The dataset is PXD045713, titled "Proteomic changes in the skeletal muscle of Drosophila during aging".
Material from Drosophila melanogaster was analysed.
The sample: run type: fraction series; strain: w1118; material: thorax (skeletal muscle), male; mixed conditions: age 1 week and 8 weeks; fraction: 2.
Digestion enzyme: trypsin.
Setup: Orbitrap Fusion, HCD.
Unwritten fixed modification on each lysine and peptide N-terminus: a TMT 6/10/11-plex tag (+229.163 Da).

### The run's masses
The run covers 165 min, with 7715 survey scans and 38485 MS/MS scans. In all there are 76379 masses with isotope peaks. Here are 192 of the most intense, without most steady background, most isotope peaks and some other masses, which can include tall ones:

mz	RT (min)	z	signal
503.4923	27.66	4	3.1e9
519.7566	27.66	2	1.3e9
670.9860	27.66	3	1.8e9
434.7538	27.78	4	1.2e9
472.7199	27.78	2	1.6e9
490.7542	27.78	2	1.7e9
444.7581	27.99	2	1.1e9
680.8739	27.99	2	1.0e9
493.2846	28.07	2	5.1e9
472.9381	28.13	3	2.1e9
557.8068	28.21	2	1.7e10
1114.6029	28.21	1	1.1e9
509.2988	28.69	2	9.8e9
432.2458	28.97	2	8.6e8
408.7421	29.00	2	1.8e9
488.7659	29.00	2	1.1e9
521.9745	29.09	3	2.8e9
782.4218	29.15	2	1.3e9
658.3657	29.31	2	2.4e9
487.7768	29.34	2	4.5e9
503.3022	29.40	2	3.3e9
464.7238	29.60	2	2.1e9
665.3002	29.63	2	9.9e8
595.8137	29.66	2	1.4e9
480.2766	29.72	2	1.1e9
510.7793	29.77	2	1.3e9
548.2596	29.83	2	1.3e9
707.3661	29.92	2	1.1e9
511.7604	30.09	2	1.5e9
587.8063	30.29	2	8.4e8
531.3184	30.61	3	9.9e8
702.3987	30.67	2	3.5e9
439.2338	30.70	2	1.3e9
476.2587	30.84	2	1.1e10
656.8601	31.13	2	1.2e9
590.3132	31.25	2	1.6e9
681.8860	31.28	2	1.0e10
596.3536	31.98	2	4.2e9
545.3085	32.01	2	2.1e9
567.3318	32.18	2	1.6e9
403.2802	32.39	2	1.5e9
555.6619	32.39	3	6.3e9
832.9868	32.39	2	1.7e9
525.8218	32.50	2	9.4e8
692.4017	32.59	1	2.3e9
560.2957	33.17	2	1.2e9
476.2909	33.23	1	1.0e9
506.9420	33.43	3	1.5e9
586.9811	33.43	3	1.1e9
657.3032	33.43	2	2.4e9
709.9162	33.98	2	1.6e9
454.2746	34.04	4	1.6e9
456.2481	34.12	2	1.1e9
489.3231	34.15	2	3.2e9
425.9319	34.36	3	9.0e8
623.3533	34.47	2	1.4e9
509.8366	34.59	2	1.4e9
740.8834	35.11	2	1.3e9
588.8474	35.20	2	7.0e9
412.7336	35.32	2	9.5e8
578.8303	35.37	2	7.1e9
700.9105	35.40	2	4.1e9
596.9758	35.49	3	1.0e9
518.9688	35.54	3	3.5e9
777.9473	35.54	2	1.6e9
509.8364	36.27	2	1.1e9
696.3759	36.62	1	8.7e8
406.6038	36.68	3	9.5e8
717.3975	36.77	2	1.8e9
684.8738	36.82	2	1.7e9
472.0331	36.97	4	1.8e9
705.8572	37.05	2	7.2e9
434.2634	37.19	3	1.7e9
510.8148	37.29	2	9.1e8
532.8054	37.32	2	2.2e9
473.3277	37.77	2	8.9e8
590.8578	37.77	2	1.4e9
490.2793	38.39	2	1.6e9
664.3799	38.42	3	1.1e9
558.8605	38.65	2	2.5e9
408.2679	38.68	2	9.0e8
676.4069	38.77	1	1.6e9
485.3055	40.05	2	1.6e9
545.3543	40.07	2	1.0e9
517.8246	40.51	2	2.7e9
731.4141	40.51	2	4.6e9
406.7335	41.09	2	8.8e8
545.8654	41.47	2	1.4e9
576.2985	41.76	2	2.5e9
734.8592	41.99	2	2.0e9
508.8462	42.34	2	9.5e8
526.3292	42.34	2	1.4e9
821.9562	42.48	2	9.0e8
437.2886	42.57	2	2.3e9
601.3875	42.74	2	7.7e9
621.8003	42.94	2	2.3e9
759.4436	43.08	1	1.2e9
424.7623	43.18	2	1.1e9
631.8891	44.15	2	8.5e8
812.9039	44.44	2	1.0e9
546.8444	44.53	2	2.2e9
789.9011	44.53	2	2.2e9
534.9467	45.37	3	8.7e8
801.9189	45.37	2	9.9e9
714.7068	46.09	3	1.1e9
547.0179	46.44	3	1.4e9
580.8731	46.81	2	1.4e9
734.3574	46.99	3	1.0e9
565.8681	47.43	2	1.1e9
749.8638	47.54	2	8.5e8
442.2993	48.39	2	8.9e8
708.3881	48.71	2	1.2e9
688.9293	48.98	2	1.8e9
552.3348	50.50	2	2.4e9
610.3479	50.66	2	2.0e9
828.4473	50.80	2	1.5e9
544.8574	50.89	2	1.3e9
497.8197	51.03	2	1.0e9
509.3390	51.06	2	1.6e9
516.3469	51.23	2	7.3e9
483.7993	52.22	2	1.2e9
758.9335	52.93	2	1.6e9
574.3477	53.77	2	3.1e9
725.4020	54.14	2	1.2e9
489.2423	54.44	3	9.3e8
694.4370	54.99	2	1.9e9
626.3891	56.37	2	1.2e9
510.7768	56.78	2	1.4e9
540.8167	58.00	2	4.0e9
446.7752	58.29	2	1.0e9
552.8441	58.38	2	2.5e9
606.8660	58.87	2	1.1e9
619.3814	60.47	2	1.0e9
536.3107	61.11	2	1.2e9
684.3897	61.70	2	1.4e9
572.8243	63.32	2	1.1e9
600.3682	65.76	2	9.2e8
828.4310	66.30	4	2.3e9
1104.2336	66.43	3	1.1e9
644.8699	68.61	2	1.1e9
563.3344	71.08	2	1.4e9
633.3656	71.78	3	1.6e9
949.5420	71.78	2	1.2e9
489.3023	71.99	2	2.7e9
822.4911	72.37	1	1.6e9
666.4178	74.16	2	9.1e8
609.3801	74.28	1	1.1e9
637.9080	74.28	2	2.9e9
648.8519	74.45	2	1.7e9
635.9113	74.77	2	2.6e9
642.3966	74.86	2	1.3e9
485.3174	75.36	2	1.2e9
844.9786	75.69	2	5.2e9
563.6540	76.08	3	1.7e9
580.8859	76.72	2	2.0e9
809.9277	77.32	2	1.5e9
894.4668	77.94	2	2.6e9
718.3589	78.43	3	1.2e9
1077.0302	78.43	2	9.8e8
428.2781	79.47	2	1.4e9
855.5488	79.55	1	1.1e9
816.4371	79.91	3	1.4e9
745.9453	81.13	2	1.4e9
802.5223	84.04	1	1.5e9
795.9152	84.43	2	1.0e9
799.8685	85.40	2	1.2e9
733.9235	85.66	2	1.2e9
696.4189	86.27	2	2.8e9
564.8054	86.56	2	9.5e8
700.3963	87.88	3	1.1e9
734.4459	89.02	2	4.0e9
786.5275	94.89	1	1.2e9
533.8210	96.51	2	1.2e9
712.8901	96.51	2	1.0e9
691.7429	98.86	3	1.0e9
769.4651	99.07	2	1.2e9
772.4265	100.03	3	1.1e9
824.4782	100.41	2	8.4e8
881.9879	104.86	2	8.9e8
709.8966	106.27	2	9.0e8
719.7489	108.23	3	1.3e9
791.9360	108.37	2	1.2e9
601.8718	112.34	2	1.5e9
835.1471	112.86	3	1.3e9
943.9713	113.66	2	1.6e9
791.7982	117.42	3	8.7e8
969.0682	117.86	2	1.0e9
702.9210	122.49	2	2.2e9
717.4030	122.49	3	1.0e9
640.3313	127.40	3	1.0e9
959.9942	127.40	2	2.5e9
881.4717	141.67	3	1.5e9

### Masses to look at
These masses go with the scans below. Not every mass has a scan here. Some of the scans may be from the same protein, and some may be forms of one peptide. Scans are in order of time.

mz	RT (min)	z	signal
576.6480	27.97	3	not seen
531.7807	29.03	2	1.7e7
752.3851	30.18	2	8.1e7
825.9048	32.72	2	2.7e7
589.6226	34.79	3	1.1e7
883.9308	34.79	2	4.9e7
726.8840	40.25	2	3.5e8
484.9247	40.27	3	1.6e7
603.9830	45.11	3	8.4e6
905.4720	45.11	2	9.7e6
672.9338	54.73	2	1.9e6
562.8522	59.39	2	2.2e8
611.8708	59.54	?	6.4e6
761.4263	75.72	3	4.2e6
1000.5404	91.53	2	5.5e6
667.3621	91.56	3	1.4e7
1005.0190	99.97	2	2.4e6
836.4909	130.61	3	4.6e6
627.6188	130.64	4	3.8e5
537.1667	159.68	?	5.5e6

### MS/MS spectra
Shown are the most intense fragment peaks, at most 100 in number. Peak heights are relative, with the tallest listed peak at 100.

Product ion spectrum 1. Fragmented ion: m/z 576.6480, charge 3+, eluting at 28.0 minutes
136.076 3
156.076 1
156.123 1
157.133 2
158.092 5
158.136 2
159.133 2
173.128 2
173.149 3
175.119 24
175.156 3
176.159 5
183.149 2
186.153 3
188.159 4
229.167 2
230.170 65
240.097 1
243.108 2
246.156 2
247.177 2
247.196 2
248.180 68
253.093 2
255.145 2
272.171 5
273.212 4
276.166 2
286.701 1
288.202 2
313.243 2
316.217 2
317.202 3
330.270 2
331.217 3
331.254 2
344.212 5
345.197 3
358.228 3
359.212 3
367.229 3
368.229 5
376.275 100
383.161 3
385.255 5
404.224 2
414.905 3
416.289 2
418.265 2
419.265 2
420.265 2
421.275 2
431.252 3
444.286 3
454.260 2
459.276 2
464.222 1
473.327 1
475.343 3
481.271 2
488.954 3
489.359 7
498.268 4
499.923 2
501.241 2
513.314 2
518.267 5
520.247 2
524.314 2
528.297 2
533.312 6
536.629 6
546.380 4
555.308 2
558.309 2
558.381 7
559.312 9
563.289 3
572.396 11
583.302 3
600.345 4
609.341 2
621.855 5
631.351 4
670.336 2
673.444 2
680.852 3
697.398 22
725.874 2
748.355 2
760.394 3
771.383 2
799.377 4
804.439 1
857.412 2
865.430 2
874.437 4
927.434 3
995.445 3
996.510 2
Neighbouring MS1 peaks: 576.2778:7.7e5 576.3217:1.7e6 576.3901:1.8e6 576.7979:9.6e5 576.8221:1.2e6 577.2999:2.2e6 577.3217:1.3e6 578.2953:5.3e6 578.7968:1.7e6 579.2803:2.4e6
Proposed peptide: HSESEQQTPVK 99%
Source protein: Nucleolar protein 58 (nop5, Q9VM69)
Ion assignments:
m/z 230.17: tag ion
m/z 286.70: y3++
m/z 367.23: b1
m/z 376.28: y1
m/z 454.26: b2
m/z 464.22: b6++
m/z 475.34: y2
m/z 555.31: a3
m/z 572.40: y3
m/z 583.30: b3
m/z 670.34: b4
m/z 673.44: y4
m/z 771.38: a5
m/z 799.38: b5
m/z 927.43: b6

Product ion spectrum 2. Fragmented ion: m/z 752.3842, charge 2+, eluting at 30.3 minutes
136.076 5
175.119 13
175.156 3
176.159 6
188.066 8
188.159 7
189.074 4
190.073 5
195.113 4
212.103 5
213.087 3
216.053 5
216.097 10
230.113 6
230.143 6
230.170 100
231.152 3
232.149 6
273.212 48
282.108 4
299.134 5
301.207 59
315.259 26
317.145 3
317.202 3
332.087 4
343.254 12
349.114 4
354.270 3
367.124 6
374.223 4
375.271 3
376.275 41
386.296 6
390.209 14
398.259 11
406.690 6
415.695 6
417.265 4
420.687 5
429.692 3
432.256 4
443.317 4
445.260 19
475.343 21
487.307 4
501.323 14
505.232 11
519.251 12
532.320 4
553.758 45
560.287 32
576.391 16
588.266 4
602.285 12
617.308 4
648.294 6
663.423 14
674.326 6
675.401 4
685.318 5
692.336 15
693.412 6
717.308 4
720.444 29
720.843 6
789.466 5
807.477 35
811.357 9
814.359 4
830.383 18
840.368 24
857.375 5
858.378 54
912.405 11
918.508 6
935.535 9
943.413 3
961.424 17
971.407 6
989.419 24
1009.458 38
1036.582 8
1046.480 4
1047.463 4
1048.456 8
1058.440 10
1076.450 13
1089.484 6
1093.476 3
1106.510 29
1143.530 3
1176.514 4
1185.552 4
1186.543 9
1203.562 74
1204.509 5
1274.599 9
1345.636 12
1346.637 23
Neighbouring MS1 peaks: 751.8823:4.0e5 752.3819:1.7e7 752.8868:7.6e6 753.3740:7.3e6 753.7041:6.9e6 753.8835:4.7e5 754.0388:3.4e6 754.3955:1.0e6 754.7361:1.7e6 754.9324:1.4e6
Proposed peptide: APPPTYEESQR 99%
Source protein: DAZ-associated protein 2 (CG34125-RA, H0RNG5)
Ion assignments:
m/z 136.08: Y immonium
m/z 175.12: y1
m/z 230.17: tag ion
m/z 273.21: a1
m/z 301.21: b1
m/z 390.21: y3
m/z 398.26: b2
m/z 505.23: y8++
m/z 519.25: y4
m/z 553.76: y9++
m/z 588.27: internal PPTYE
m/z 602.29: y10++
m/z 648.29: y5
m/z 675.40: b5-H2O
m/z 685.32: internal PPPTYE
m/z 693.41: b5
m/z 717.31: internal PPTYEE
m/z 811.36: y6
m/z 912.41: y7
m/z 1009.46: y8
m/z 1089.48: y9-NH3
m/z 1106.51: y9
m/z 1185.55: y10-H2O
m/z 1186.54: y10-NH3
m/z 1203.56: y10

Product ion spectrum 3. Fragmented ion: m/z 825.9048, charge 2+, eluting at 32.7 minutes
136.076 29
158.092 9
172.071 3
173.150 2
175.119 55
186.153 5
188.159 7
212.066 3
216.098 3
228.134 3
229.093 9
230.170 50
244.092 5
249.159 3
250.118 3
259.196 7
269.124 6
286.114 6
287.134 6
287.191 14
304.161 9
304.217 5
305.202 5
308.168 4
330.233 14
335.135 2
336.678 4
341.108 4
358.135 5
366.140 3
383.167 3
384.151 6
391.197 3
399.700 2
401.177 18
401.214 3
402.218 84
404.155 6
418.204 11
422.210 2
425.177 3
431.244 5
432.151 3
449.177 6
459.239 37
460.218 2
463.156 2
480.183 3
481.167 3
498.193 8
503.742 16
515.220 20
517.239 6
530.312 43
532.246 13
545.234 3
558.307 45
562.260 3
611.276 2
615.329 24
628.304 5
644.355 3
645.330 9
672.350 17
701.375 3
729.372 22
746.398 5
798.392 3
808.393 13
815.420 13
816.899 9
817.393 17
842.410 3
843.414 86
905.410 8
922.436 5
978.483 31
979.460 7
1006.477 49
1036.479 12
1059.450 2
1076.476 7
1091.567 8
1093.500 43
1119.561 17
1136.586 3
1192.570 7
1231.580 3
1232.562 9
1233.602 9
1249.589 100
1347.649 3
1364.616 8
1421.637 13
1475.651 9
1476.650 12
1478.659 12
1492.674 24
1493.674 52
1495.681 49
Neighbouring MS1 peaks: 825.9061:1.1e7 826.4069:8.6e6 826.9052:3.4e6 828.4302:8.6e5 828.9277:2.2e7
Proposed peptide: GDGVGGGNYLNNER 99%
Source protein: Splicing factor U2af 38 kDa subunit (U2af38, Q94535)
Ion assignments:
m/z 136.08: Y immonium
m/z 158.09: y1-NH3
m/z 172.07: internal GN
m/z 175.12: y1
m/z 216.10: internal NE-CO
m/z 228.13: internal LN
m/z 229.09: internal NN
m/z 230.17: tag ion
m/z 244.09: internal NE
m/z 259.20: a1
m/z 286.11: internal GGGN
m/z 287.13: y2-NH3
m/z 287.19: b1
m/z 304.16: y2
m/z 335.14: internal GNY
m/z 358.14: internal NNE
m/z 391.20: internal NYL
m/z 401.18: y3-NH3
m/z 402.22: b2
m/z 418.20: y3
m/z 431.24: a3
m/z 459.24: b3
m/z 515.22: y4-NH3
m/z 530.31: a4
m/z 532.25: y4
m/z 558.31: b4
m/z 615.33: b5
m/z 628.30: y5-NH3
m/z 644.36: a6
m/z 645.33: y5
m/z 672.35: b6
m/z 701.38: a7
m/z 729.37: b7
m/z 808.39: y6
m/z 815.42: a8
m/z 816.90: parent-H2O++
m/z 817.39: parent-NH3++
m/z 843.41: b8
m/z 905.41: y7-NH3
m/z 922.44: y7
m/z 978.48: a9
m/z 979.46: y8
m/z 1006.48: b9
m/z 1036.48: y9
m/z 1076.48: y10-NH3
m/z 1091.57: a10
m/z 1093.50: y10
m/z 1119.56: b10
m/z 1192.57: y11
m/z 1231.58: y12-H2O
m/z 1232.56: y12-NH3
m/z 1233.60: b11
m/z 1249.59: y12
m/z 1347.65: b12
m/z 1364.62: y13

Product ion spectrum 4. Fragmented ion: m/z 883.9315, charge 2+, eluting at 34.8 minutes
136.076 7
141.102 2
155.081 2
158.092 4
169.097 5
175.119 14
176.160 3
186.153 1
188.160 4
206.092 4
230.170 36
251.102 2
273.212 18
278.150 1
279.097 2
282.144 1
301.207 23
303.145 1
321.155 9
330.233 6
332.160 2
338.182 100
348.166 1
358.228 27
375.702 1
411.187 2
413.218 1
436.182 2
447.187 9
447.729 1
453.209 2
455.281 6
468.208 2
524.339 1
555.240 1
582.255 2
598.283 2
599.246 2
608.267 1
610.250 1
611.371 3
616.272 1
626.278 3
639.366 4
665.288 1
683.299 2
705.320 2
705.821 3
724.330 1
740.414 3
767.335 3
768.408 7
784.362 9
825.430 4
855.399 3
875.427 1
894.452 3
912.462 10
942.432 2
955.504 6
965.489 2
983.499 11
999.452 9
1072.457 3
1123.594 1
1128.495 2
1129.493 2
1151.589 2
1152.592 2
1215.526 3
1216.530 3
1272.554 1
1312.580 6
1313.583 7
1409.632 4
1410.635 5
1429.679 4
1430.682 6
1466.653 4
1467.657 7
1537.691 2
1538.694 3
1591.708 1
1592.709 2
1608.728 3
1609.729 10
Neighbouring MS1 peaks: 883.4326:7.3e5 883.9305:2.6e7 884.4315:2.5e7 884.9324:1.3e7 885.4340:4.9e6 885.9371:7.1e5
Proposed peptide: AGPPSEGSAPAYDYR 99%
Source protein: DAZ-associated protein 2 (CG34125-RA, H0RNG5)
Ion assignments:
m/z 136.08: Y immonium
m/z 141.10: internal AP-CO
m/z 155.08: internal GP
m/z 158.09: y1-NH3
m/z 169.10: internal AP
m/z 175.12: y1
m/z 230.17: tag ion
m/z 251.10: internal YD-CO
m/z 273.21: a1
m/z 279.10: internal YD
m/z 282.14: internal PPS
m/z 301.21: b1
m/z 321.16: y2-NH3
m/z 330.23: a2
m/z 332.16: internal PAY
m/z 338.18: y2
m/z 358.23: b2
m/z 411.19: internal PPSE
m/z 436.18: y3-NH3
m/z 447.19: internal PAYD
m/z 453.21: y3
m/z 455.28: b3
m/z 468.21: internal PPSEG
m/z 555.24: internal PPSEGS
m/z 599.25: y4-NH3
m/z 608.27: y11++
m/z 610.25: internal PAYDY
m/z 611.37: a5
m/z 616.27: y4
m/z 639.37: b5
m/z 705.32: y13++
m/z 705.82: y13++ M+1
m/z 740.41: a6
m/z 767.34: y6-NH3
m/z 768.41: b6
m/z 784.36: y6
m/z 825.43: b7
m/z 855.40: y7
m/z 894.45: b8-H2O
m/z 912.46: b8
m/z 942.43: y8
m/z 955.50: a9
m/z 965.49: b9-H2O
m/z 983.50: b9
m/z 999.45: y9
m/z 1123.59: a11
m/z 1128.50: y10
m/z 1129.49: y10 M+1
m/z 1151.59: b11
m/z 1152.59: b11 M+1
m/z 1215.53: y11
m/z 1216.53: y11 M+1
m/z 1312.58: y12
m/z 1313.58: y12 M+1
m/z 1409.63: y13
m/z 1410.64: y13 M+1
m/z 1429.68: b13
m/z 1430.68: b13 M+1
m/z 1466.65: y14
m/z 1467.66: y14 M+1

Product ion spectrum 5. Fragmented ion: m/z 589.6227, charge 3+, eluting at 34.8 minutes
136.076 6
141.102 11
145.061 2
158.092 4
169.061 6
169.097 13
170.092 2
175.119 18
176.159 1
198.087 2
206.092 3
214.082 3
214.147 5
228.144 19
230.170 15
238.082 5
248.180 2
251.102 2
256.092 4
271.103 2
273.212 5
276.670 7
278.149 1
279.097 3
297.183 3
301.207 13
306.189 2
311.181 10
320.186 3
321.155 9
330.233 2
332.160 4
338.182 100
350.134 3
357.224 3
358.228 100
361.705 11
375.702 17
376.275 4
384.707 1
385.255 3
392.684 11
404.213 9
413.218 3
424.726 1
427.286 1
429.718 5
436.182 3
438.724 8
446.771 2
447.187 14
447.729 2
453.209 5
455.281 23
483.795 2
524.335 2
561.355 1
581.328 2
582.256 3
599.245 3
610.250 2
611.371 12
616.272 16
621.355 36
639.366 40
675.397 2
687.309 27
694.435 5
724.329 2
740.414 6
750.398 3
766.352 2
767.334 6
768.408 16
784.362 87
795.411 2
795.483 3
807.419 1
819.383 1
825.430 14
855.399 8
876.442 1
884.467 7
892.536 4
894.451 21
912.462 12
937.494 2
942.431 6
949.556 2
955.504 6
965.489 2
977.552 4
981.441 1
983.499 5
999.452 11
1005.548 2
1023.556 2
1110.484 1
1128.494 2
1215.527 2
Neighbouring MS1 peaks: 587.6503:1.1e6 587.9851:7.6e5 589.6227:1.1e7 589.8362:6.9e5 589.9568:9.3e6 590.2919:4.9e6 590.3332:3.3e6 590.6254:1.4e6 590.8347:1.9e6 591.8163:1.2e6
The same neutral mass as scan 4, in a different charge state and at about the same time. The peaks in common include scan 4's y3, y4, y6, y7, y8, y9, y10 and y11.
Proposed peptide: AGPPSEGSAPAYDYR 99%
Source protein: DAZ-associated protein 2 (CG34125-RA, H0RNG5)
Ion assignments:
m/z 136.08: Y immonium
m/z 141.10: internal AP-CO
m/z 145.06: internal GS
m/z 158.09: y1-NH3
m/z 169.10: internal AP
m/z 175.12: y1
m/z 230.17: tag ion
m/z 251.10: internal YD-CO
m/z 273.21: a1
m/z 279.10: internal YD
m/z 301.21: b1
m/z 321.16: y2-NH3
m/z 330.23: a2
m/z 332.16: internal PAY
m/z 338.18: y2
m/z 350.13: internal AYD
m/z 358.23: b2
m/z 392.68: y6++
m/z 427.29: a3
m/z 436.18: y3-NH3
m/z 447.19: internal PAYD
m/z 453.21: y3
m/z 455.28: b3
m/z 599.25: y4-NH3
m/z 610.25: internal PAYDY
m/z 611.37: a5
m/z 616.27: y4
m/z 621.36: b5-H2O
m/z 639.37: b5
m/z 687.31: y5
m/z 740.41: a6
m/z 750.40: b6-H2O
m/z 766.35: y6-H2O
m/z 767.33: y6-NH3
m/z 768.41: b6
m/z 784.36: y6
m/z 807.42: b7-H2O
m/z 825.43: b7
m/z 855.40: y7
m/z 884.47: a8
m/z 894.45: b8-H2O
m/z 912.46: b8
m/z 942.43: y8
m/z 955.50: a9
m/z 965.49: b9-H2O
m/z 981.44: y9-H2O
m/z 983.50: b9
m/z 999.45: y9
m/z 1110.48: y10-H2O
m/z 1128.49: y10
m/z 1215.53: y11

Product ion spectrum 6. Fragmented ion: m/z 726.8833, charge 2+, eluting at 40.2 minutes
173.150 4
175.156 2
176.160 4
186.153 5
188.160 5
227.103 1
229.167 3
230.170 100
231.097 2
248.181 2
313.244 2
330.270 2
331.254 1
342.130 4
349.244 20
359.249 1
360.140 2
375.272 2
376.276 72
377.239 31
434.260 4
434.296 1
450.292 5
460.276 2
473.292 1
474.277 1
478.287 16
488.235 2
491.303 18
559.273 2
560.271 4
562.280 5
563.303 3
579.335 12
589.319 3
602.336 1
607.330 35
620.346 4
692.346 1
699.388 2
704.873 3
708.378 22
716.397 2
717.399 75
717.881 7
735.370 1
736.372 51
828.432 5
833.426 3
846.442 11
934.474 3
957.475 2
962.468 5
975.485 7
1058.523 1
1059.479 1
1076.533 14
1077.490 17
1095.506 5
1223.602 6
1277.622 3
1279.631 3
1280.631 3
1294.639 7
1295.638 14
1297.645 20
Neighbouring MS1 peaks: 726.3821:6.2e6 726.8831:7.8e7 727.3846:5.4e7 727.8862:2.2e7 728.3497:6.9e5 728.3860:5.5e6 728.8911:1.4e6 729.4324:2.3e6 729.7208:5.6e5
Proposed peptide: FTEEPEDK 99%
Source protein: Muscle-specific protein 300 kDa, isoform G (Msp300, M9MRJ4)
Ion assignments:
m/z 227.10: internal EP
m/z 230.17: tag ion
m/z 231.10: internal TE
m/z 342.13: internal PED
m/z 349.24: a1
m/z 359.25: y1-NH3
m/z 360.14: internal TEE
m/z 376.28: y1
m/z 377.24: b1
m/z 450.29: a2
m/z 460.28: b2-H2O
m/z 473.29: y2-H2O
m/z 474.28: y2-NH3
m/z 478.29: b2
m/z 491.30: y2
m/z 579.34: a3
m/z 589.32: b3-H2O
m/z 602.34: y3-H2O
m/z 607.33: b3
m/z 620.35: y3
m/z 699.39: y4-H2O
m/z 708.38: a4
m/z 717.40: y4
m/z 717.88: parent-H2O++
m/z 736.37: b4
m/z 828.43: y5-H2O
m/z 833.43: b5
m/z 846.44: y5
m/z 934.47: a6
m/z 957.48: y6-H2O
m/z 962.47: b6
m/z 975.49: y6
m/z 1058.52: y7-H2O
m/z 1059.48: b7-H2O
m/z 1076.53: y7
m/z 1077.49: b7

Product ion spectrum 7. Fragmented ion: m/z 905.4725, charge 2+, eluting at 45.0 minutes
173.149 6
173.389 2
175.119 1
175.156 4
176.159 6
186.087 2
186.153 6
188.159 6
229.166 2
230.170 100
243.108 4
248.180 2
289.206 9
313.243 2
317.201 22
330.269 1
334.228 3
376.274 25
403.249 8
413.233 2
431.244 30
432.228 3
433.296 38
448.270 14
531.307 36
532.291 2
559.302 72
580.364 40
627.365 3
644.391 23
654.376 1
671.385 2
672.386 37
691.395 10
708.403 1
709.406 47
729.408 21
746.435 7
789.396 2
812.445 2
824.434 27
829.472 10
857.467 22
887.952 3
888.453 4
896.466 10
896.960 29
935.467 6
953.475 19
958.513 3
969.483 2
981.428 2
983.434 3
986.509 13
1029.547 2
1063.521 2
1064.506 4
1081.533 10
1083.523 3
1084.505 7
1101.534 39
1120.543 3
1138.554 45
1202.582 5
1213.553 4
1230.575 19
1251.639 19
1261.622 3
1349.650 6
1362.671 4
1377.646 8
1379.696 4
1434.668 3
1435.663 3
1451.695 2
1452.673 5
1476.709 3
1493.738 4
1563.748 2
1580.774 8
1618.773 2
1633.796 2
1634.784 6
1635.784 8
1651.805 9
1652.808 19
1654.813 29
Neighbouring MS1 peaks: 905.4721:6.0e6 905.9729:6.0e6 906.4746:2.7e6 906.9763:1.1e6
Proposed peptide: SNQLGQEDEFGK 99%
Source protein: Probable cytochrome P450 4ac2 (Cyp4ac2, Q9VMS8)
Ion assignments:
m/z 186.09: internal GQ
m/z 230.17: tag ion
m/z 243.11: internal NQ
m/z 289.21: a1
m/z 317.20: b1
m/z 376.27: y1
m/z 403.25: a2
m/z 413.23: b2-H2O
m/z 431.24: b2
m/z 433.30: y2
m/z 531.31: a3
m/z 559.30: b3
m/z 580.36: y3
m/z 644.39: a4
m/z 654.38: b4-H2O
m/z 672.39: b4
m/z 691.40: y4-H2O
m/z 709.41: y4
m/z 729.41: b5
m/z 824.43: y5
m/z 829.47: a6
m/z 857.47: b6
m/z 896.47: parent-H2O++
m/z 896.96: parent-NH3++
m/z 935.47: y6-H2O
m/z 953.48: y6
m/z 958.51: a7
m/z 969.48: b7-NH3
m/z 986.51: b7
m/z 1063.52: y7-H2O
m/z 1064.51: y7-NH3
m/z 1081.53: y7
m/z 1083.52: b8-H2O
m/z 1084.51: b8-NH3
m/z 1101.53: b8
m/z 1120.54: y8-H2O
m/z 1138.55: y8
m/z 1202.58: a9
m/z 1213.55: b9-NH3
m/z 1230.58: b9
m/z 1251.64: y9
m/z 1349.65: a10
m/z 1362.67: y10-NH3
m/z 1377.65: b10
m/z 1379.70: y10
m/z 1434.67: b11
m/z 1435.66: b11 M+1
m/z 1476.71: y11-NH3
m/z 1493.74: y11

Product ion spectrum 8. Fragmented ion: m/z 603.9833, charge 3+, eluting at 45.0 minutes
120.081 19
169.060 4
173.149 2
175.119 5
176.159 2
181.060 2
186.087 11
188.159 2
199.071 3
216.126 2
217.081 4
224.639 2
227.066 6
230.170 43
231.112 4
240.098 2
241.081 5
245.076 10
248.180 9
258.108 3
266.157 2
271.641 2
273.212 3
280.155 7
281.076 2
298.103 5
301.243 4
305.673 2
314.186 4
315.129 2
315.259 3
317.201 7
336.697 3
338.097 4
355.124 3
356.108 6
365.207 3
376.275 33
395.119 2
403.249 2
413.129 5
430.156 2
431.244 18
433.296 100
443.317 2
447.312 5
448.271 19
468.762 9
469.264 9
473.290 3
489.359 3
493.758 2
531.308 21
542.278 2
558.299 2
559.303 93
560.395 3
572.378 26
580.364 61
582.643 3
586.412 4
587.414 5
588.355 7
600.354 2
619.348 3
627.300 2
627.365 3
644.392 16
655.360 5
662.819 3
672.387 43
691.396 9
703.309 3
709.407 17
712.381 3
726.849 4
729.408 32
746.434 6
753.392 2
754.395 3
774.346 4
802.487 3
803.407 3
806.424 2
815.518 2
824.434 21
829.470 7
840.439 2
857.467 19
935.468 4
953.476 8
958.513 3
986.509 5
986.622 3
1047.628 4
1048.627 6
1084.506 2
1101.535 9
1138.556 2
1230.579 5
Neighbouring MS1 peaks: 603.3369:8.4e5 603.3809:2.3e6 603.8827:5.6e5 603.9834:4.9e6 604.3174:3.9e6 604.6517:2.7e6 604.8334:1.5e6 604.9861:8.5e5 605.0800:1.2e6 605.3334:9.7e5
Same neutral mass as scan 7, in a different charge state and at about the same time. Shared peaks include scan 7's b9, y1, y2, y3, y4, y5, y6 and y8.
Proposed peptide: SNQLGQEDEFGK 99%
Source protein: Probable cytochrome P450 4ac2 (Cyp4ac2, Q9VMS8)
Ion assignments:
m/z 120.08: F immonium
m/z 186.09: internal GQ
m/z 217.08: internal ED-CO
m/z 227.07: internal ED-H2O
m/z 230.17: tag ion
m/z 240.10: internal QE-H2O
m/z 245.08: internal ED
m/z 258.11: internal QE
m/z 315.13: internal GQE
m/z 317.20: b1
m/z 376.28: y1
m/z 403.25: a2
m/z 430.16: internal GQED
m/z 431.24: b2
m/z 433.30: y2
m/z 531.31: a3
m/z 542.28: b3-NH3
m/z 559.30: b3
m/z 580.36: y3
m/z 644.39: a4
m/z 655.36: b4-NH3
m/z 672.39: b4
m/z 691.40: y4-H2O
m/z 709.41: y4
m/z 712.38: b5-NH3
m/z 729.41: b5
m/z 806.42: y5-H2O
m/z 824.43: y5
m/z 829.47: a6
m/z 840.44: b6-NH3
m/z 857.47: b6
m/z 935.47: y6-H2O
m/z 953.48: y6
m/z 958.51: a7
m/z 986.51: b7
m/z 1084.51: b8-NH3
m/z 1101.54: b8
m/z 1138.56: y8
m/z 1230.58: b9

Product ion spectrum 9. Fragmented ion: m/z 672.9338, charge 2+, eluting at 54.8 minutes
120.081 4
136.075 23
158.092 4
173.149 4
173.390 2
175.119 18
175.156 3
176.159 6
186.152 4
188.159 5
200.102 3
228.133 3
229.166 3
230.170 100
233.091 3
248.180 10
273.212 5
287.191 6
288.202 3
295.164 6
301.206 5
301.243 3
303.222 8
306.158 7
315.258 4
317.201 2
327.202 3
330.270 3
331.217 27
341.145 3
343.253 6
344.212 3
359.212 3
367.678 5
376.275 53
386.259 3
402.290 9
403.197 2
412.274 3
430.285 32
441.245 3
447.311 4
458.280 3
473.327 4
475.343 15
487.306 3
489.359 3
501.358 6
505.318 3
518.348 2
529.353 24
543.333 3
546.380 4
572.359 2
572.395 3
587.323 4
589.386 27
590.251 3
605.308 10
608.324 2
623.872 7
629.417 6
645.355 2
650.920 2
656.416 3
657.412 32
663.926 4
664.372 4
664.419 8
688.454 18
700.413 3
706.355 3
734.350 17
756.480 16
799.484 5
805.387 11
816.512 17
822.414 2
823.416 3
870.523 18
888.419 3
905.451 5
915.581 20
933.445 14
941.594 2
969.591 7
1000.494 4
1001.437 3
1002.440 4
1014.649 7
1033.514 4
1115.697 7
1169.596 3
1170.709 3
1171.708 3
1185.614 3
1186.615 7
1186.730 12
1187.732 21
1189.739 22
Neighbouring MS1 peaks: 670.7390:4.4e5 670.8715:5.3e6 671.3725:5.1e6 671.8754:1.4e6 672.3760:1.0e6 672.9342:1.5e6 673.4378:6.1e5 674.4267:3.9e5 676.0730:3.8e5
Proposed peptide: TVVQVNVK 99%
Source protein: Puromycin-sensitive aminopeptidase (Psa-RC, E8NH92)
Ion assignments:
m/z 228.13: internal VQ
m/z 230.17: tag ion
m/z 303.22: a1
m/z 327.20: internal VVQ
m/z 331.22: b1
m/z 376.28: y1
m/z 402.29: a2
m/z 412.27: b2-H2O
m/z 430.29: b2
m/z 441.25: internal VQVN
m/z 475.34: y2
m/z 501.36: a3
m/z 529.35: b3
m/z 572.36: y3-NH3
m/z 589.39: y3
m/z 629.42: a4
m/z 657.41: b4
m/z 663.93: parent-H2O++
m/z 664.42: parent-NH3++
m/z 688.45: y4
m/z 756.48: b5
m/z 799.48: y5-NH3
m/z 816.51: y5
m/z 870.52: b6
m/z 915.58: y6
m/z 941.59: a7
m/z 969.59: b7
m/z 1014.65: y7

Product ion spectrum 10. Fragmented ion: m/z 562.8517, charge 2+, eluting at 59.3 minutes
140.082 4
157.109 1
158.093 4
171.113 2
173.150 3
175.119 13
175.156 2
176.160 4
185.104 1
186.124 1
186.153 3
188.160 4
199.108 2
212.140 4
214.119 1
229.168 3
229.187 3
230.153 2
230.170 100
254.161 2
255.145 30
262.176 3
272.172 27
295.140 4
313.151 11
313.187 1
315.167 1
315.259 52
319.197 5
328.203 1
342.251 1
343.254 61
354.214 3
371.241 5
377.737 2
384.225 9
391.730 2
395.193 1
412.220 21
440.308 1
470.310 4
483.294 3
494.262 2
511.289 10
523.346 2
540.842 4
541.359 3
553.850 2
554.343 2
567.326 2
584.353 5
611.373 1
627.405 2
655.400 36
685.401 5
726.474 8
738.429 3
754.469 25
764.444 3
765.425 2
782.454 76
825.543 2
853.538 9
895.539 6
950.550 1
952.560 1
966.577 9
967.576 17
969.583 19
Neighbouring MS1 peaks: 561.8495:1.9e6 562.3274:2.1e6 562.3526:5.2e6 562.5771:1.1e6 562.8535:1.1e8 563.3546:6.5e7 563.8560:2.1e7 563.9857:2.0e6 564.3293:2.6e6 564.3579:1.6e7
Proposed peptide: LPTNVVPR 99%
Source protein: Puromycin-sensitive aminopeptidase (Psa-RC, E8NH92)
Ion assignments:
m/z 157.11: y1-H2O
m/z 158.09: y1-NH3
m/z 171.11: internal PT-CO
m/z 175.12: y1
m/z 186.12: internal NV-CO
m/z 199.11: internal PT
m/z 214.12: internal NV
m/z 230.17: tag ion
m/z 254.16: y2-H2O
m/z 255.15: y2-NH3
m/z 272.17: y2
m/z 295.14: internal PTN-H2O
m/z 313.15: internal PTN
m/z 313.19: internal NVV
m/z 315.17: internal TNV
m/z 315.26: a1
m/z 343.25: b1
m/z 354.21: y3-NH3
m/z 371.24: y3
m/z 391.73: y7++
m/z 412.22: internal PTNV
m/z 440.31: b2
m/z 470.31: y4
m/z 511.29: internal PTNVV
m/z 523.35: b3-H2O
m/z 541.36: b3
m/z 553.85: parent-H2O++
m/z 554.34: parent-NH3++
m/z 567.33: y5-NH3
m/z 584.35: y5
m/z 627.41: a4
m/z 655.40: b4
m/z 685.40: y6
m/z 726.47: a5
m/z 754.47: b5
m/z 764.44: y7-H2O
m/z 765.43: y7-NH3
m/z 782.45: y7
m/z 825.54: a6
m/z 853.54: b6

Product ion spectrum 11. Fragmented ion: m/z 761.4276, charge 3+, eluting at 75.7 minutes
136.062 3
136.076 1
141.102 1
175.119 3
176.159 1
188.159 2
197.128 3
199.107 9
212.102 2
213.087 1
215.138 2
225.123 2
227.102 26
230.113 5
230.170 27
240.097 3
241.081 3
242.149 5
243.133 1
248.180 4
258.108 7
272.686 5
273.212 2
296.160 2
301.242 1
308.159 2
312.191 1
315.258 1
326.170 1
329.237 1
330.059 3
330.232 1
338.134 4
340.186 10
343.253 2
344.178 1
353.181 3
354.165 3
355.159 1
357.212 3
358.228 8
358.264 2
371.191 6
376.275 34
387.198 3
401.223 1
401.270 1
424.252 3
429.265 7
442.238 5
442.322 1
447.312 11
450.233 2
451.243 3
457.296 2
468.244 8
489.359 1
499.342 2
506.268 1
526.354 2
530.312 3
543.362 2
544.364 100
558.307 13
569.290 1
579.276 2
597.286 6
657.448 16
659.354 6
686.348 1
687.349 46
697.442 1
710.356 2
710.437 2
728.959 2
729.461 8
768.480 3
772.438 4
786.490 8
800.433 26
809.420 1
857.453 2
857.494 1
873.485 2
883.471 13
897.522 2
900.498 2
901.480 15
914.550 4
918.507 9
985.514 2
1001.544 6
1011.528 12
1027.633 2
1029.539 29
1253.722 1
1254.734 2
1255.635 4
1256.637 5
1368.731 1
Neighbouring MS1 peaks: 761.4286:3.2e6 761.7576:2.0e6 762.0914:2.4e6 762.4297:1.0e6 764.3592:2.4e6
Proposed peptide: QAEEITQPELQELPAK 99%
Source protein: Muscle-specific protein 300 kDa, isoform G (Msp300, M9MRJ4)
Ion assignments:
m/z 197.13: internal IT-H2O
m/z 199.11: internal PE-CO
m/z 212.10: internal TQ-H2O
m/z 215.14: internal IT
m/z 225.12: internal EI-H2O
m/z 227.10: internal PE
m/z 230.11: internal TQ
m/z 230.17: tag ion
m/z 240.10: internal QE-H2O
m/z 242.15: internal LQ
m/z 243.13: internal EI
m/z 258.11: internal QE
m/z 272.69: y3++
m/z 326.17: internal EIT-H2O
m/z 330.23: a1
m/z 340.19: internal PEL
m/z 344.18: internal EIT
m/z 353.18: internal ELQ-H2O
m/z 355.16: internal QPE
m/z 358.23: b1
m/z 358.26: y1-H2O
m/z 371.19: internal ELQ
m/z 376.28: y1
m/z 401.27: a2
m/z 429.27: b2
m/z 447.31: y2
m/z 468.24: internal QPEL
m/z 526.35: y3-H2O
m/z 530.31: a3
m/z 544.36: y3
m/z 558.31: b3
m/z 597.29: internal PELQE
m/z 657.45: y4
m/z 659.35: a4
m/z 687.35: b4
m/z 768.48: y5-H2O
m/z 772.44: a5
m/z 786.49: y5
m/z 800.43: b5
m/z 873.49: a6
m/z 883.47: b6-H2O
m/z 897.52: y6-NH3
m/z 901.48: b6
m/z 914.55: y6
m/z 918.51: y14-H2O++
m/z 1001.54: a7
m/z 1011.53: b7-H2O
m/z 1027.63: y7
m/z 1029.54: b7
m/z 1253.72: y9
m/z 1254.73: y9 M+1
m/z 1255.64: b9
m/z 1256.64: b9 M+1

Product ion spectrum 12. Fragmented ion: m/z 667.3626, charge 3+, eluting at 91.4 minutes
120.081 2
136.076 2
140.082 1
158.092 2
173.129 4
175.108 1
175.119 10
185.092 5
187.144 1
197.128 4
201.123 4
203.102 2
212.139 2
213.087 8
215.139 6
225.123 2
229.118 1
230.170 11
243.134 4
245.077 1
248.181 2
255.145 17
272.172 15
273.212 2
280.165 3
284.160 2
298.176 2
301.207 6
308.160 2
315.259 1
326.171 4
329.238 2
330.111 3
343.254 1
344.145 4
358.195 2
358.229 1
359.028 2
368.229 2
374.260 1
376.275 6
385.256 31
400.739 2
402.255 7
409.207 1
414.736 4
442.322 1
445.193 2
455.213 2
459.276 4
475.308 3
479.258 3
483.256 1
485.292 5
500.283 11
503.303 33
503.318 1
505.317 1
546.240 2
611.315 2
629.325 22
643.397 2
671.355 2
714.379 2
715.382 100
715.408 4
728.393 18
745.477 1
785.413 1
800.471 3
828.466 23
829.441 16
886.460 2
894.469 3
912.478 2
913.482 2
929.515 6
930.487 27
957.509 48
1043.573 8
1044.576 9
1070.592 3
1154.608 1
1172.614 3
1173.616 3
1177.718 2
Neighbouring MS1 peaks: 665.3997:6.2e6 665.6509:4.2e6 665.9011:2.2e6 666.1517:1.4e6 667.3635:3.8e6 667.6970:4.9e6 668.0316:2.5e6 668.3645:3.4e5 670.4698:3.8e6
Proposed peptide: ATTPDIEITTVEDLPR 99%
Source protein: Protein stoned-B (stnB, Q24212)
Ion assignments:
m/z 158.09: y1-NH3
m/z 173.13: internal TV-CO
m/z 175.11: internal TT-CO
m/z 175.12: y1
m/z 185.09: internal PD-CO
m/z 187.14: internal IT-CO
m/z 197.13: internal IT-H2O
m/z 201.12: internal TV
m/z 203.10: internal TT
m/z 213.09: internal PD
m/z 215.14: internal IT
m/z 225.12: internal IE-H2O
m/z 229.12: internal DI
m/z 230.17: tag ion
m/z 243.13: internal IE
m/z 245.08: internal ED
m/z 255.15: y2-NH3
m/z 272.17: y2
m/z 273.21: a1
m/z 301.21: b1
m/z 326.17: internal PDI
m/z 344.15: internal VED
m/z 368.23: y3-NH3
m/z 374.26: a2
m/z 385.26: y3
m/z 402.26: b2
m/z 445.19: internal TVED
m/z 455.21: internal PDIE
m/z 475.31: a3
m/z 483.26: y4-NH3
m/z 485.29: b3-H2O
m/z 500.28: y4
m/z 503.30: b3
m/z 611.32: y5-H2O
m/z 629.33: y5
m/z 715.38: b5
m/z 728.39: y6
m/z 800.47: a6
m/z 828.47: b6
m/z 829.44: y7
m/z 912.48: y8-H2O
m/z 913.48: y8-H2O M+1
m/z 929.52: a7
m/z 930.49: y8
m/z 957.51: b7
m/z 1043.57: y9
m/z 1044.58: y9 M+1
m/z 1070.59: b8
m/z 1154.61: y10-H2O
m/z 1172.61: y10
m/z 1173.62: y10 M+1

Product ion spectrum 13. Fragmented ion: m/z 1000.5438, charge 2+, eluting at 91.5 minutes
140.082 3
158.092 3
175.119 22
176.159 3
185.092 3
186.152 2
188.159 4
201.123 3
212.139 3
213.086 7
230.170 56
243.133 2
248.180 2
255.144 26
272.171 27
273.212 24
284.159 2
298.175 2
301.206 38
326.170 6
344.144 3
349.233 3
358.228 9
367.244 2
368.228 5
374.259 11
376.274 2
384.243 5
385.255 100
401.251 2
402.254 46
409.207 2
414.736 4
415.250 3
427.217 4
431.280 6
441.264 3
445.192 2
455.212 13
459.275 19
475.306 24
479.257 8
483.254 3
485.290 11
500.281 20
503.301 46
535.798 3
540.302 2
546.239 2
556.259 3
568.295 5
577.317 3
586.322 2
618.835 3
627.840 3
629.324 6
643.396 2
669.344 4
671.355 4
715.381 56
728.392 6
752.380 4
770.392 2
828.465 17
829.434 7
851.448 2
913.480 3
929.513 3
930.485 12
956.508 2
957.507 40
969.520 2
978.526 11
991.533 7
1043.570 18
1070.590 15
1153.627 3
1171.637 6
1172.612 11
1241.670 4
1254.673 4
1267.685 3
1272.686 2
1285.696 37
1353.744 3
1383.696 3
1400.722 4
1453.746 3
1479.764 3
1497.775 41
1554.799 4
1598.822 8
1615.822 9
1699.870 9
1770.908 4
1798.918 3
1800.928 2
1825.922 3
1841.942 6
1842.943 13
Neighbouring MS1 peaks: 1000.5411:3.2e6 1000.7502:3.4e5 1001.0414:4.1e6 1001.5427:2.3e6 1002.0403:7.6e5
The same neutral mass as scan 12, at another charge and at about the same time. Recurring here: scan 12's y3, y4, y5, y6, y7, y8, y9 and y10.
Proposed peptide: ATTPDIEITTVEDLPR 99%
Source protein: Protein stoned-B (stnB, Q24212)
Ion assignments:
m/z 158.09: y1-NH3
m/z 175.12: y1
m/z 185.09: internal PD-CO
m/z 201.12: internal TV
m/z 213.09: internal PD
m/z 230.17: tag ion
m/z 243.13: internal IE
m/z 255.14: y2-NH3
m/z 272.17: y2
m/z 273.21: a1
m/z 301.21: b1
m/z 326.17: internal PDI
m/z 344.14: internal VED
m/z 367.24: y3-H2O
m/z 368.23: y3-NH3
m/z 374.26: a2
m/z 384.24: b2-H2O
m/z 385.26: y3
m/z 402.25: b2
m/z 427.22: internal TPDI
m/z 445.19: internal TVED
m/z 455.21: internal PDIE
m/z 475.31: a3
m/z 483.25: y4-NH3
m/z 485.29: b3-H2O
m/z 500.28: y4
m/z 503.30: b3
m/z 568.30: internal PDIEI
m/z 629.32: y5
m/z 669.34: internal PDIEIT
m/z 715.38: b5
m/z 728.39: y6
m/z 828.47: b6
m/z 829.43: y7
m/z 929.51: a7
m/z 930.49: y8
m/z 957.51: b7
m/z 991.53: parent-H2O++
m/z 1043.57: y9
m/z 1070.59: b8
m/z 1153.63: b9-H2O
m/z 1171.64: b9
m/z 1172.61: y10
m/z 1254.67: b10-H2O
m/z 1267.69: y11-H2O
m/z 1272.69: b10
m/z 1285.70: y11
m/z 1353.74: b11-H2O
m/z 1383.70: y12-NH3
m/z 1400.72: y12
m/z 1479.76: y13-H2O
m/z 1497.78: y13
m/z 1598.82: y14
m/z 1615.82: b13
m/z 1699.87: y15

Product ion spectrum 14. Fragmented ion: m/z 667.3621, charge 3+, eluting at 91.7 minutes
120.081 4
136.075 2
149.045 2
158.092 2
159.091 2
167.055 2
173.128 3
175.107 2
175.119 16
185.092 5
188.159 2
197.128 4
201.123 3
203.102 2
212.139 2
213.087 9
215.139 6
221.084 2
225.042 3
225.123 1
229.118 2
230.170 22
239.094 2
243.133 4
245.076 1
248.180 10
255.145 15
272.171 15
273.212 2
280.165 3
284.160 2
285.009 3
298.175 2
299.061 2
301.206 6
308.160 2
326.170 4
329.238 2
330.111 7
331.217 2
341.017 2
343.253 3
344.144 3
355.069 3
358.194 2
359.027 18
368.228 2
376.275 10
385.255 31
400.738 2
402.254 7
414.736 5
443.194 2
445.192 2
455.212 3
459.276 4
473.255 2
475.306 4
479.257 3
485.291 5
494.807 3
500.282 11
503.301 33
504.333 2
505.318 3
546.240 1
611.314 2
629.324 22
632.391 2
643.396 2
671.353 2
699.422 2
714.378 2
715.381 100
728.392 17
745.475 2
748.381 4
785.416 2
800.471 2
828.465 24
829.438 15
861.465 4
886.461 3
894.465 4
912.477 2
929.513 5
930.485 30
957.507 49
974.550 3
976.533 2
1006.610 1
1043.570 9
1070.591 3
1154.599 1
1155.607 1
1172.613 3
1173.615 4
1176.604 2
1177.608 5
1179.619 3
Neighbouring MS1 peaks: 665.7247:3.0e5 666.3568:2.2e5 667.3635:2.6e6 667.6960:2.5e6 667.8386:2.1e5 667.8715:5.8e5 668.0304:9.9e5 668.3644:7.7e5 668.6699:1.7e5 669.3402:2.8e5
Same precursor as scan 12 and at about the same time. Recurring here: scan 12's y3, y4, y5, y6, y7, y8, y9 and y10.
Proposed peptide: ATTPDIEITTVEDLPR 99%
Source protein: Protein stoned-B (stnB, Q24212)
Ion assignments:
m/z 158.09: y1-NH3
m/z 173.13: internal TV-CO
m/z 175.11: internal TT-CO
m/z 175.12: y1
m/z 185.09: internal PD-CO
m/z 197.13: internal IT-H2O
m/z 201.12: internal TV
m/z 203.10: internal TT
m/z 213.09: internal PD
m/z 215.14: internal IT
m/z 225.12: internal IE-H2O
m/z 229.12: internal DI
m/z 230.17: tag ion
m/z 243.13: internal IE
m/z 245.08: internal ED
m/z 255.15: y2-NH3
m/z 272.17: y2
m/z 273.21: a1
m/z 301.21: b1
m/z 326.17: internal PDI
m/z 344.14: internal VED
m/z 368.23: y3-NH3
m/z 385.26: y3
m/z 402.25: b2
m/z 445.19: internal TVED
m/z 455.21: internal PDIE
m/z 475.31: a3
m/z 485.29: b3-H2O
m/z 500.28: y4
m/z 503.30: b3
m/z 611.31: y5-H2O
m/z 629.32: y5
m/z 715.38: b5
m/z 728.39: y6
m/z 800.47: a6
m/z 828.47: b6
m/z 829.44: y7
m/z 912.48: y8-H2O
m/z 929.51: a7
m/z 930.49: y8
m/z 957.51: b7
m/z 1043.57: y9
m/z 1070.59: b8
m/z 1154.60: y10-H2O
m/z 1155.61: y10-H2O M+1
m/z 1172.61: y10
m/z 1173.62: y10 M+1

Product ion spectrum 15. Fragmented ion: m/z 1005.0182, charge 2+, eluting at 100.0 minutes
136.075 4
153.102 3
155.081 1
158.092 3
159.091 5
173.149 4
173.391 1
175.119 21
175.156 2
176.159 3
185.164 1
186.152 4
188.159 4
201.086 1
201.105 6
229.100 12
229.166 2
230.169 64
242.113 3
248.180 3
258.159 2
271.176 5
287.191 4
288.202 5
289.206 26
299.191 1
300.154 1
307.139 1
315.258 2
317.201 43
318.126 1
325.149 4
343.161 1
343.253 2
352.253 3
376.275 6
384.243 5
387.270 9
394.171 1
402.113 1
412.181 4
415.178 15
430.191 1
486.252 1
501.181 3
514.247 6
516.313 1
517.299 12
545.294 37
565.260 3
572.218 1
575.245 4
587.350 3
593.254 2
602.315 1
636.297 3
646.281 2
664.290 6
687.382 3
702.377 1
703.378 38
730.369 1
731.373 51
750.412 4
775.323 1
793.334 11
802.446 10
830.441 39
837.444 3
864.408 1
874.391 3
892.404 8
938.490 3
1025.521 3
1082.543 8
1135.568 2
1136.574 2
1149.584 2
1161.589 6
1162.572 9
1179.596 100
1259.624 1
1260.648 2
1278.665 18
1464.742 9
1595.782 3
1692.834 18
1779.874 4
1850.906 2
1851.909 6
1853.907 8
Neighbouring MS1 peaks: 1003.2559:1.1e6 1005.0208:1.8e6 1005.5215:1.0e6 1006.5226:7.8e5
Proposed peptide: SPMWVPGSTSYAEVLR 99%
Source protein: Muscle-specific protein 300 kDa, isoform G (Msp300, M9MRJ4)
Ion assignments:
m/z 136.08: Y immonium
m/z 155.08: internal PG
m/z 158.09: y1-NH3
m/z 159.09: W immonium
m/z 175.12: y1
m/z 201.09: internal AE
m/z 201.11: internal PM-CO
m/z 229.10: internal PM
m/z 230.17: tag ion
m/z 242.11: internal PGS
m/z 271.18: y2-NH3
m/z 288.20: y2
m/z 289.21: a1
m/z 300.15: internal AEV
m/z 317.20: b1
m/z 318.13: internal MW
m/z 343.16: internal PGST
m/z 387.27: y3
m/z 415.18: internal PMW
m/z 430.19: internal PGSTS
m/z 514.25: internal PMWV
m/z 516.31: y4
m/z 517.30: a3
m/z 545.29: b3
m/z 587.35: y5
m/z 593.25: internal PGSTSY
m/z 703.38: a4
m/z 731.37: b4
m/z 750.41: y6
m/z 802.45: a5
m/z 830.44: b5
m/z 837.44: y7
m/z 938.49: y8
m/z 1025.52: y9
m/z 1082.54: y10
m/z 1161.59: y11-H2O
m/z 1162.57: y11-NH3
m/z 1179.60: y11
m/z 1259.62: b10
m/z 1260.65: y12-H2O
m/z 1278.67: y12
m/z 1464.74: y13
m/z 1595.78: y14
m/z 1692.83: y15

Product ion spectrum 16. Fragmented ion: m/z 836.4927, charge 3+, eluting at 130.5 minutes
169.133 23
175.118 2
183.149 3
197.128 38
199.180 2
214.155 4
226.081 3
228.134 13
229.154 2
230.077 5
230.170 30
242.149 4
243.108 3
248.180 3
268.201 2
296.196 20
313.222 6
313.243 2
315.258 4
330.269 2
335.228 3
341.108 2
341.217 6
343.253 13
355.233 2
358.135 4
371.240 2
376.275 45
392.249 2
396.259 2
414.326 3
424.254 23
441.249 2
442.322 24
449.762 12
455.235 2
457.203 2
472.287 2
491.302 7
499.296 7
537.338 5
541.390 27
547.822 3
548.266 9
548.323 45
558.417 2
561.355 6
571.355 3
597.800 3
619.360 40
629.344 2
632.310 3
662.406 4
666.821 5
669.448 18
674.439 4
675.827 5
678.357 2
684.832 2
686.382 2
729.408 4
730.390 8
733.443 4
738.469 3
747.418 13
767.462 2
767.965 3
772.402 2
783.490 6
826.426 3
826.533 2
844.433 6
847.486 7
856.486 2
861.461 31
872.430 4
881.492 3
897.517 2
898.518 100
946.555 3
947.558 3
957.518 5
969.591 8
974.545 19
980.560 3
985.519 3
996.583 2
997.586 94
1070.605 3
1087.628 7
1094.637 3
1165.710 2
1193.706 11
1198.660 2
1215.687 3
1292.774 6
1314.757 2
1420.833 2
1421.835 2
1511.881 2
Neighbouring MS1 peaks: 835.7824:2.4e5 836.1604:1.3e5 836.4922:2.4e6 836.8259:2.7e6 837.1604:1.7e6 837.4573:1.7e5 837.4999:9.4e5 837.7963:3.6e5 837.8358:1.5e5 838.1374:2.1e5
Proposed peptide: LVVQNDVPVVQLLNQAGDK 99%
Source protein: Protein stoned-B (stnB, Q24212)
Ion assignments:
m/z 169.13: internal VP-CO
m/z 197.13: internal VP
m/z 214.16: internal QL-CO
m/z 228.13: internal VQ
m/z 230.08: internal ND
m/z 230.17: tag ion
m/z 242.15: internal QL
m/z 243.11: internal QN
m/z 296.20: internal VPV
m/z 315.26: a1
m/z 341.22: internal VQL
m/z 343.25: b1
m/z 355.23: internal QLL
m/z 358.14: internal QND
m/z 376.28: y1
m/z 414.33: a2
m/z 424.25: internal PVVQ
m/z 442.32: b2
m/z 457.20: internal VQND
m/z 491.30: y2
m/z 537.34: internal PVVQL
m/z 541.39: b3
m/z 548.32: y3
m/z 619.36: y4
m/z 669.45: b4
m/z 729.41: y5-H2O
m/z 730.39: y5-NH3
m/z 747.42: y5
m/z 783.49: b5
m/z 844.43: y6-NH3
m/z 861.46: y6
m/z 881.49: b6-NH3
m/z 898.52: b6
m/z 957.52: y7-NH3
m/z 969.59: a7
m/z 974.55: y7
m/z 980.56: b7-NH3
m/z 997.59: b7
m/z 1070.61: y8-NH3
m/z 1087.63: y8
m/z 1094.64: b8
m/z 1165.71: a9
m/z 1193.71: b9
m/z 1198.66: y9-NH3
m/z 1215.69: y9
m/z 1292.77: b10
m/z 1314.76: y10
m/z 1420.83: b11
m/z 1421.84: b11 M+1

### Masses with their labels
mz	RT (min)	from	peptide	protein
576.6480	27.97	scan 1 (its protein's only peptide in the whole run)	HSESEQQTPVK	nop5 (rests on one peptide)
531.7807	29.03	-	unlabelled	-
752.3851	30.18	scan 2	APPPTYEESQR	DAZ-associated protein 2 (H0RNG5)
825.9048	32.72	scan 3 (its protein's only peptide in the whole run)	GDGVGGGNYLNNER	U2af38 (rests on one peptide)
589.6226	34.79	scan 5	AGPPSEGSAPAYDYR	DAZ-associated protein 2 (H0RNG5)
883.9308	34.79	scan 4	AGPPSEGSAPAYDYR	DAZ-associated protein 2 (H0RNG5)
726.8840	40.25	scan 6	FTEEPEDK	Msp300
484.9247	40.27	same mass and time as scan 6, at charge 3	FTEEPEDK	Msp300
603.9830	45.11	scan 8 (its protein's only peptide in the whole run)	SNQLGQEDEFGK	Cyp4ac2 (rests on one peptide)
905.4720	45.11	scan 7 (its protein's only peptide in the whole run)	SNQLGQEDEFGK	Cyp4ac2 (rests on one peptide)
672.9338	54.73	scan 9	TVVQVNVK	Psa-RC
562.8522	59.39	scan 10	LPTNVVPR	Psa-RC
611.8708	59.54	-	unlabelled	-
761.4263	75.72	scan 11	QAEEITQPELQELPAK	Msp300
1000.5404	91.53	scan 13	ATTPDIEITTVEDLPR	stnB
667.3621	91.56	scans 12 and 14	ATTPDIEITTVEDLPR	stnB
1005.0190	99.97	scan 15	SPMWVPGSTSYAEVLR	Msp300
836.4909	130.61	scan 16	LVVQNDVPVVQLLNQAGDK	stnB
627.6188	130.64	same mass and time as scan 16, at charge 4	LVVQNDVPVVQLLNQAGDK	stnB
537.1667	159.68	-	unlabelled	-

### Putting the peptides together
- Scans 2, 4 and 5: 2 peptides of DAZ-associated protein 2 (CG34125-RA, H0RNG5). These scans cover residues 9-23 and 33-43 of its 161 residues.
- Scans 6, 11 and 15: 3 peptides of Muscle-specific protein 300 kDa, isoform G (Msp300, M9MRJ4). These scans cover residues 619-634, 1709-1724 and 5439-5446 of its 13540 residues.
- Scans 9 and 10: 2 peptides of Puromycin-sensitive aminopeptidase (Psa-RC, E8NH92). These scans cover residues 219-226 and 245-252 of its 1075 residues.
- Scans 12, 13, 14 and 16: 2 peptides of Protein stoned-B (stnB, Q24212). These scans cover residues 400-415 and 754-772 of its 1262 residues.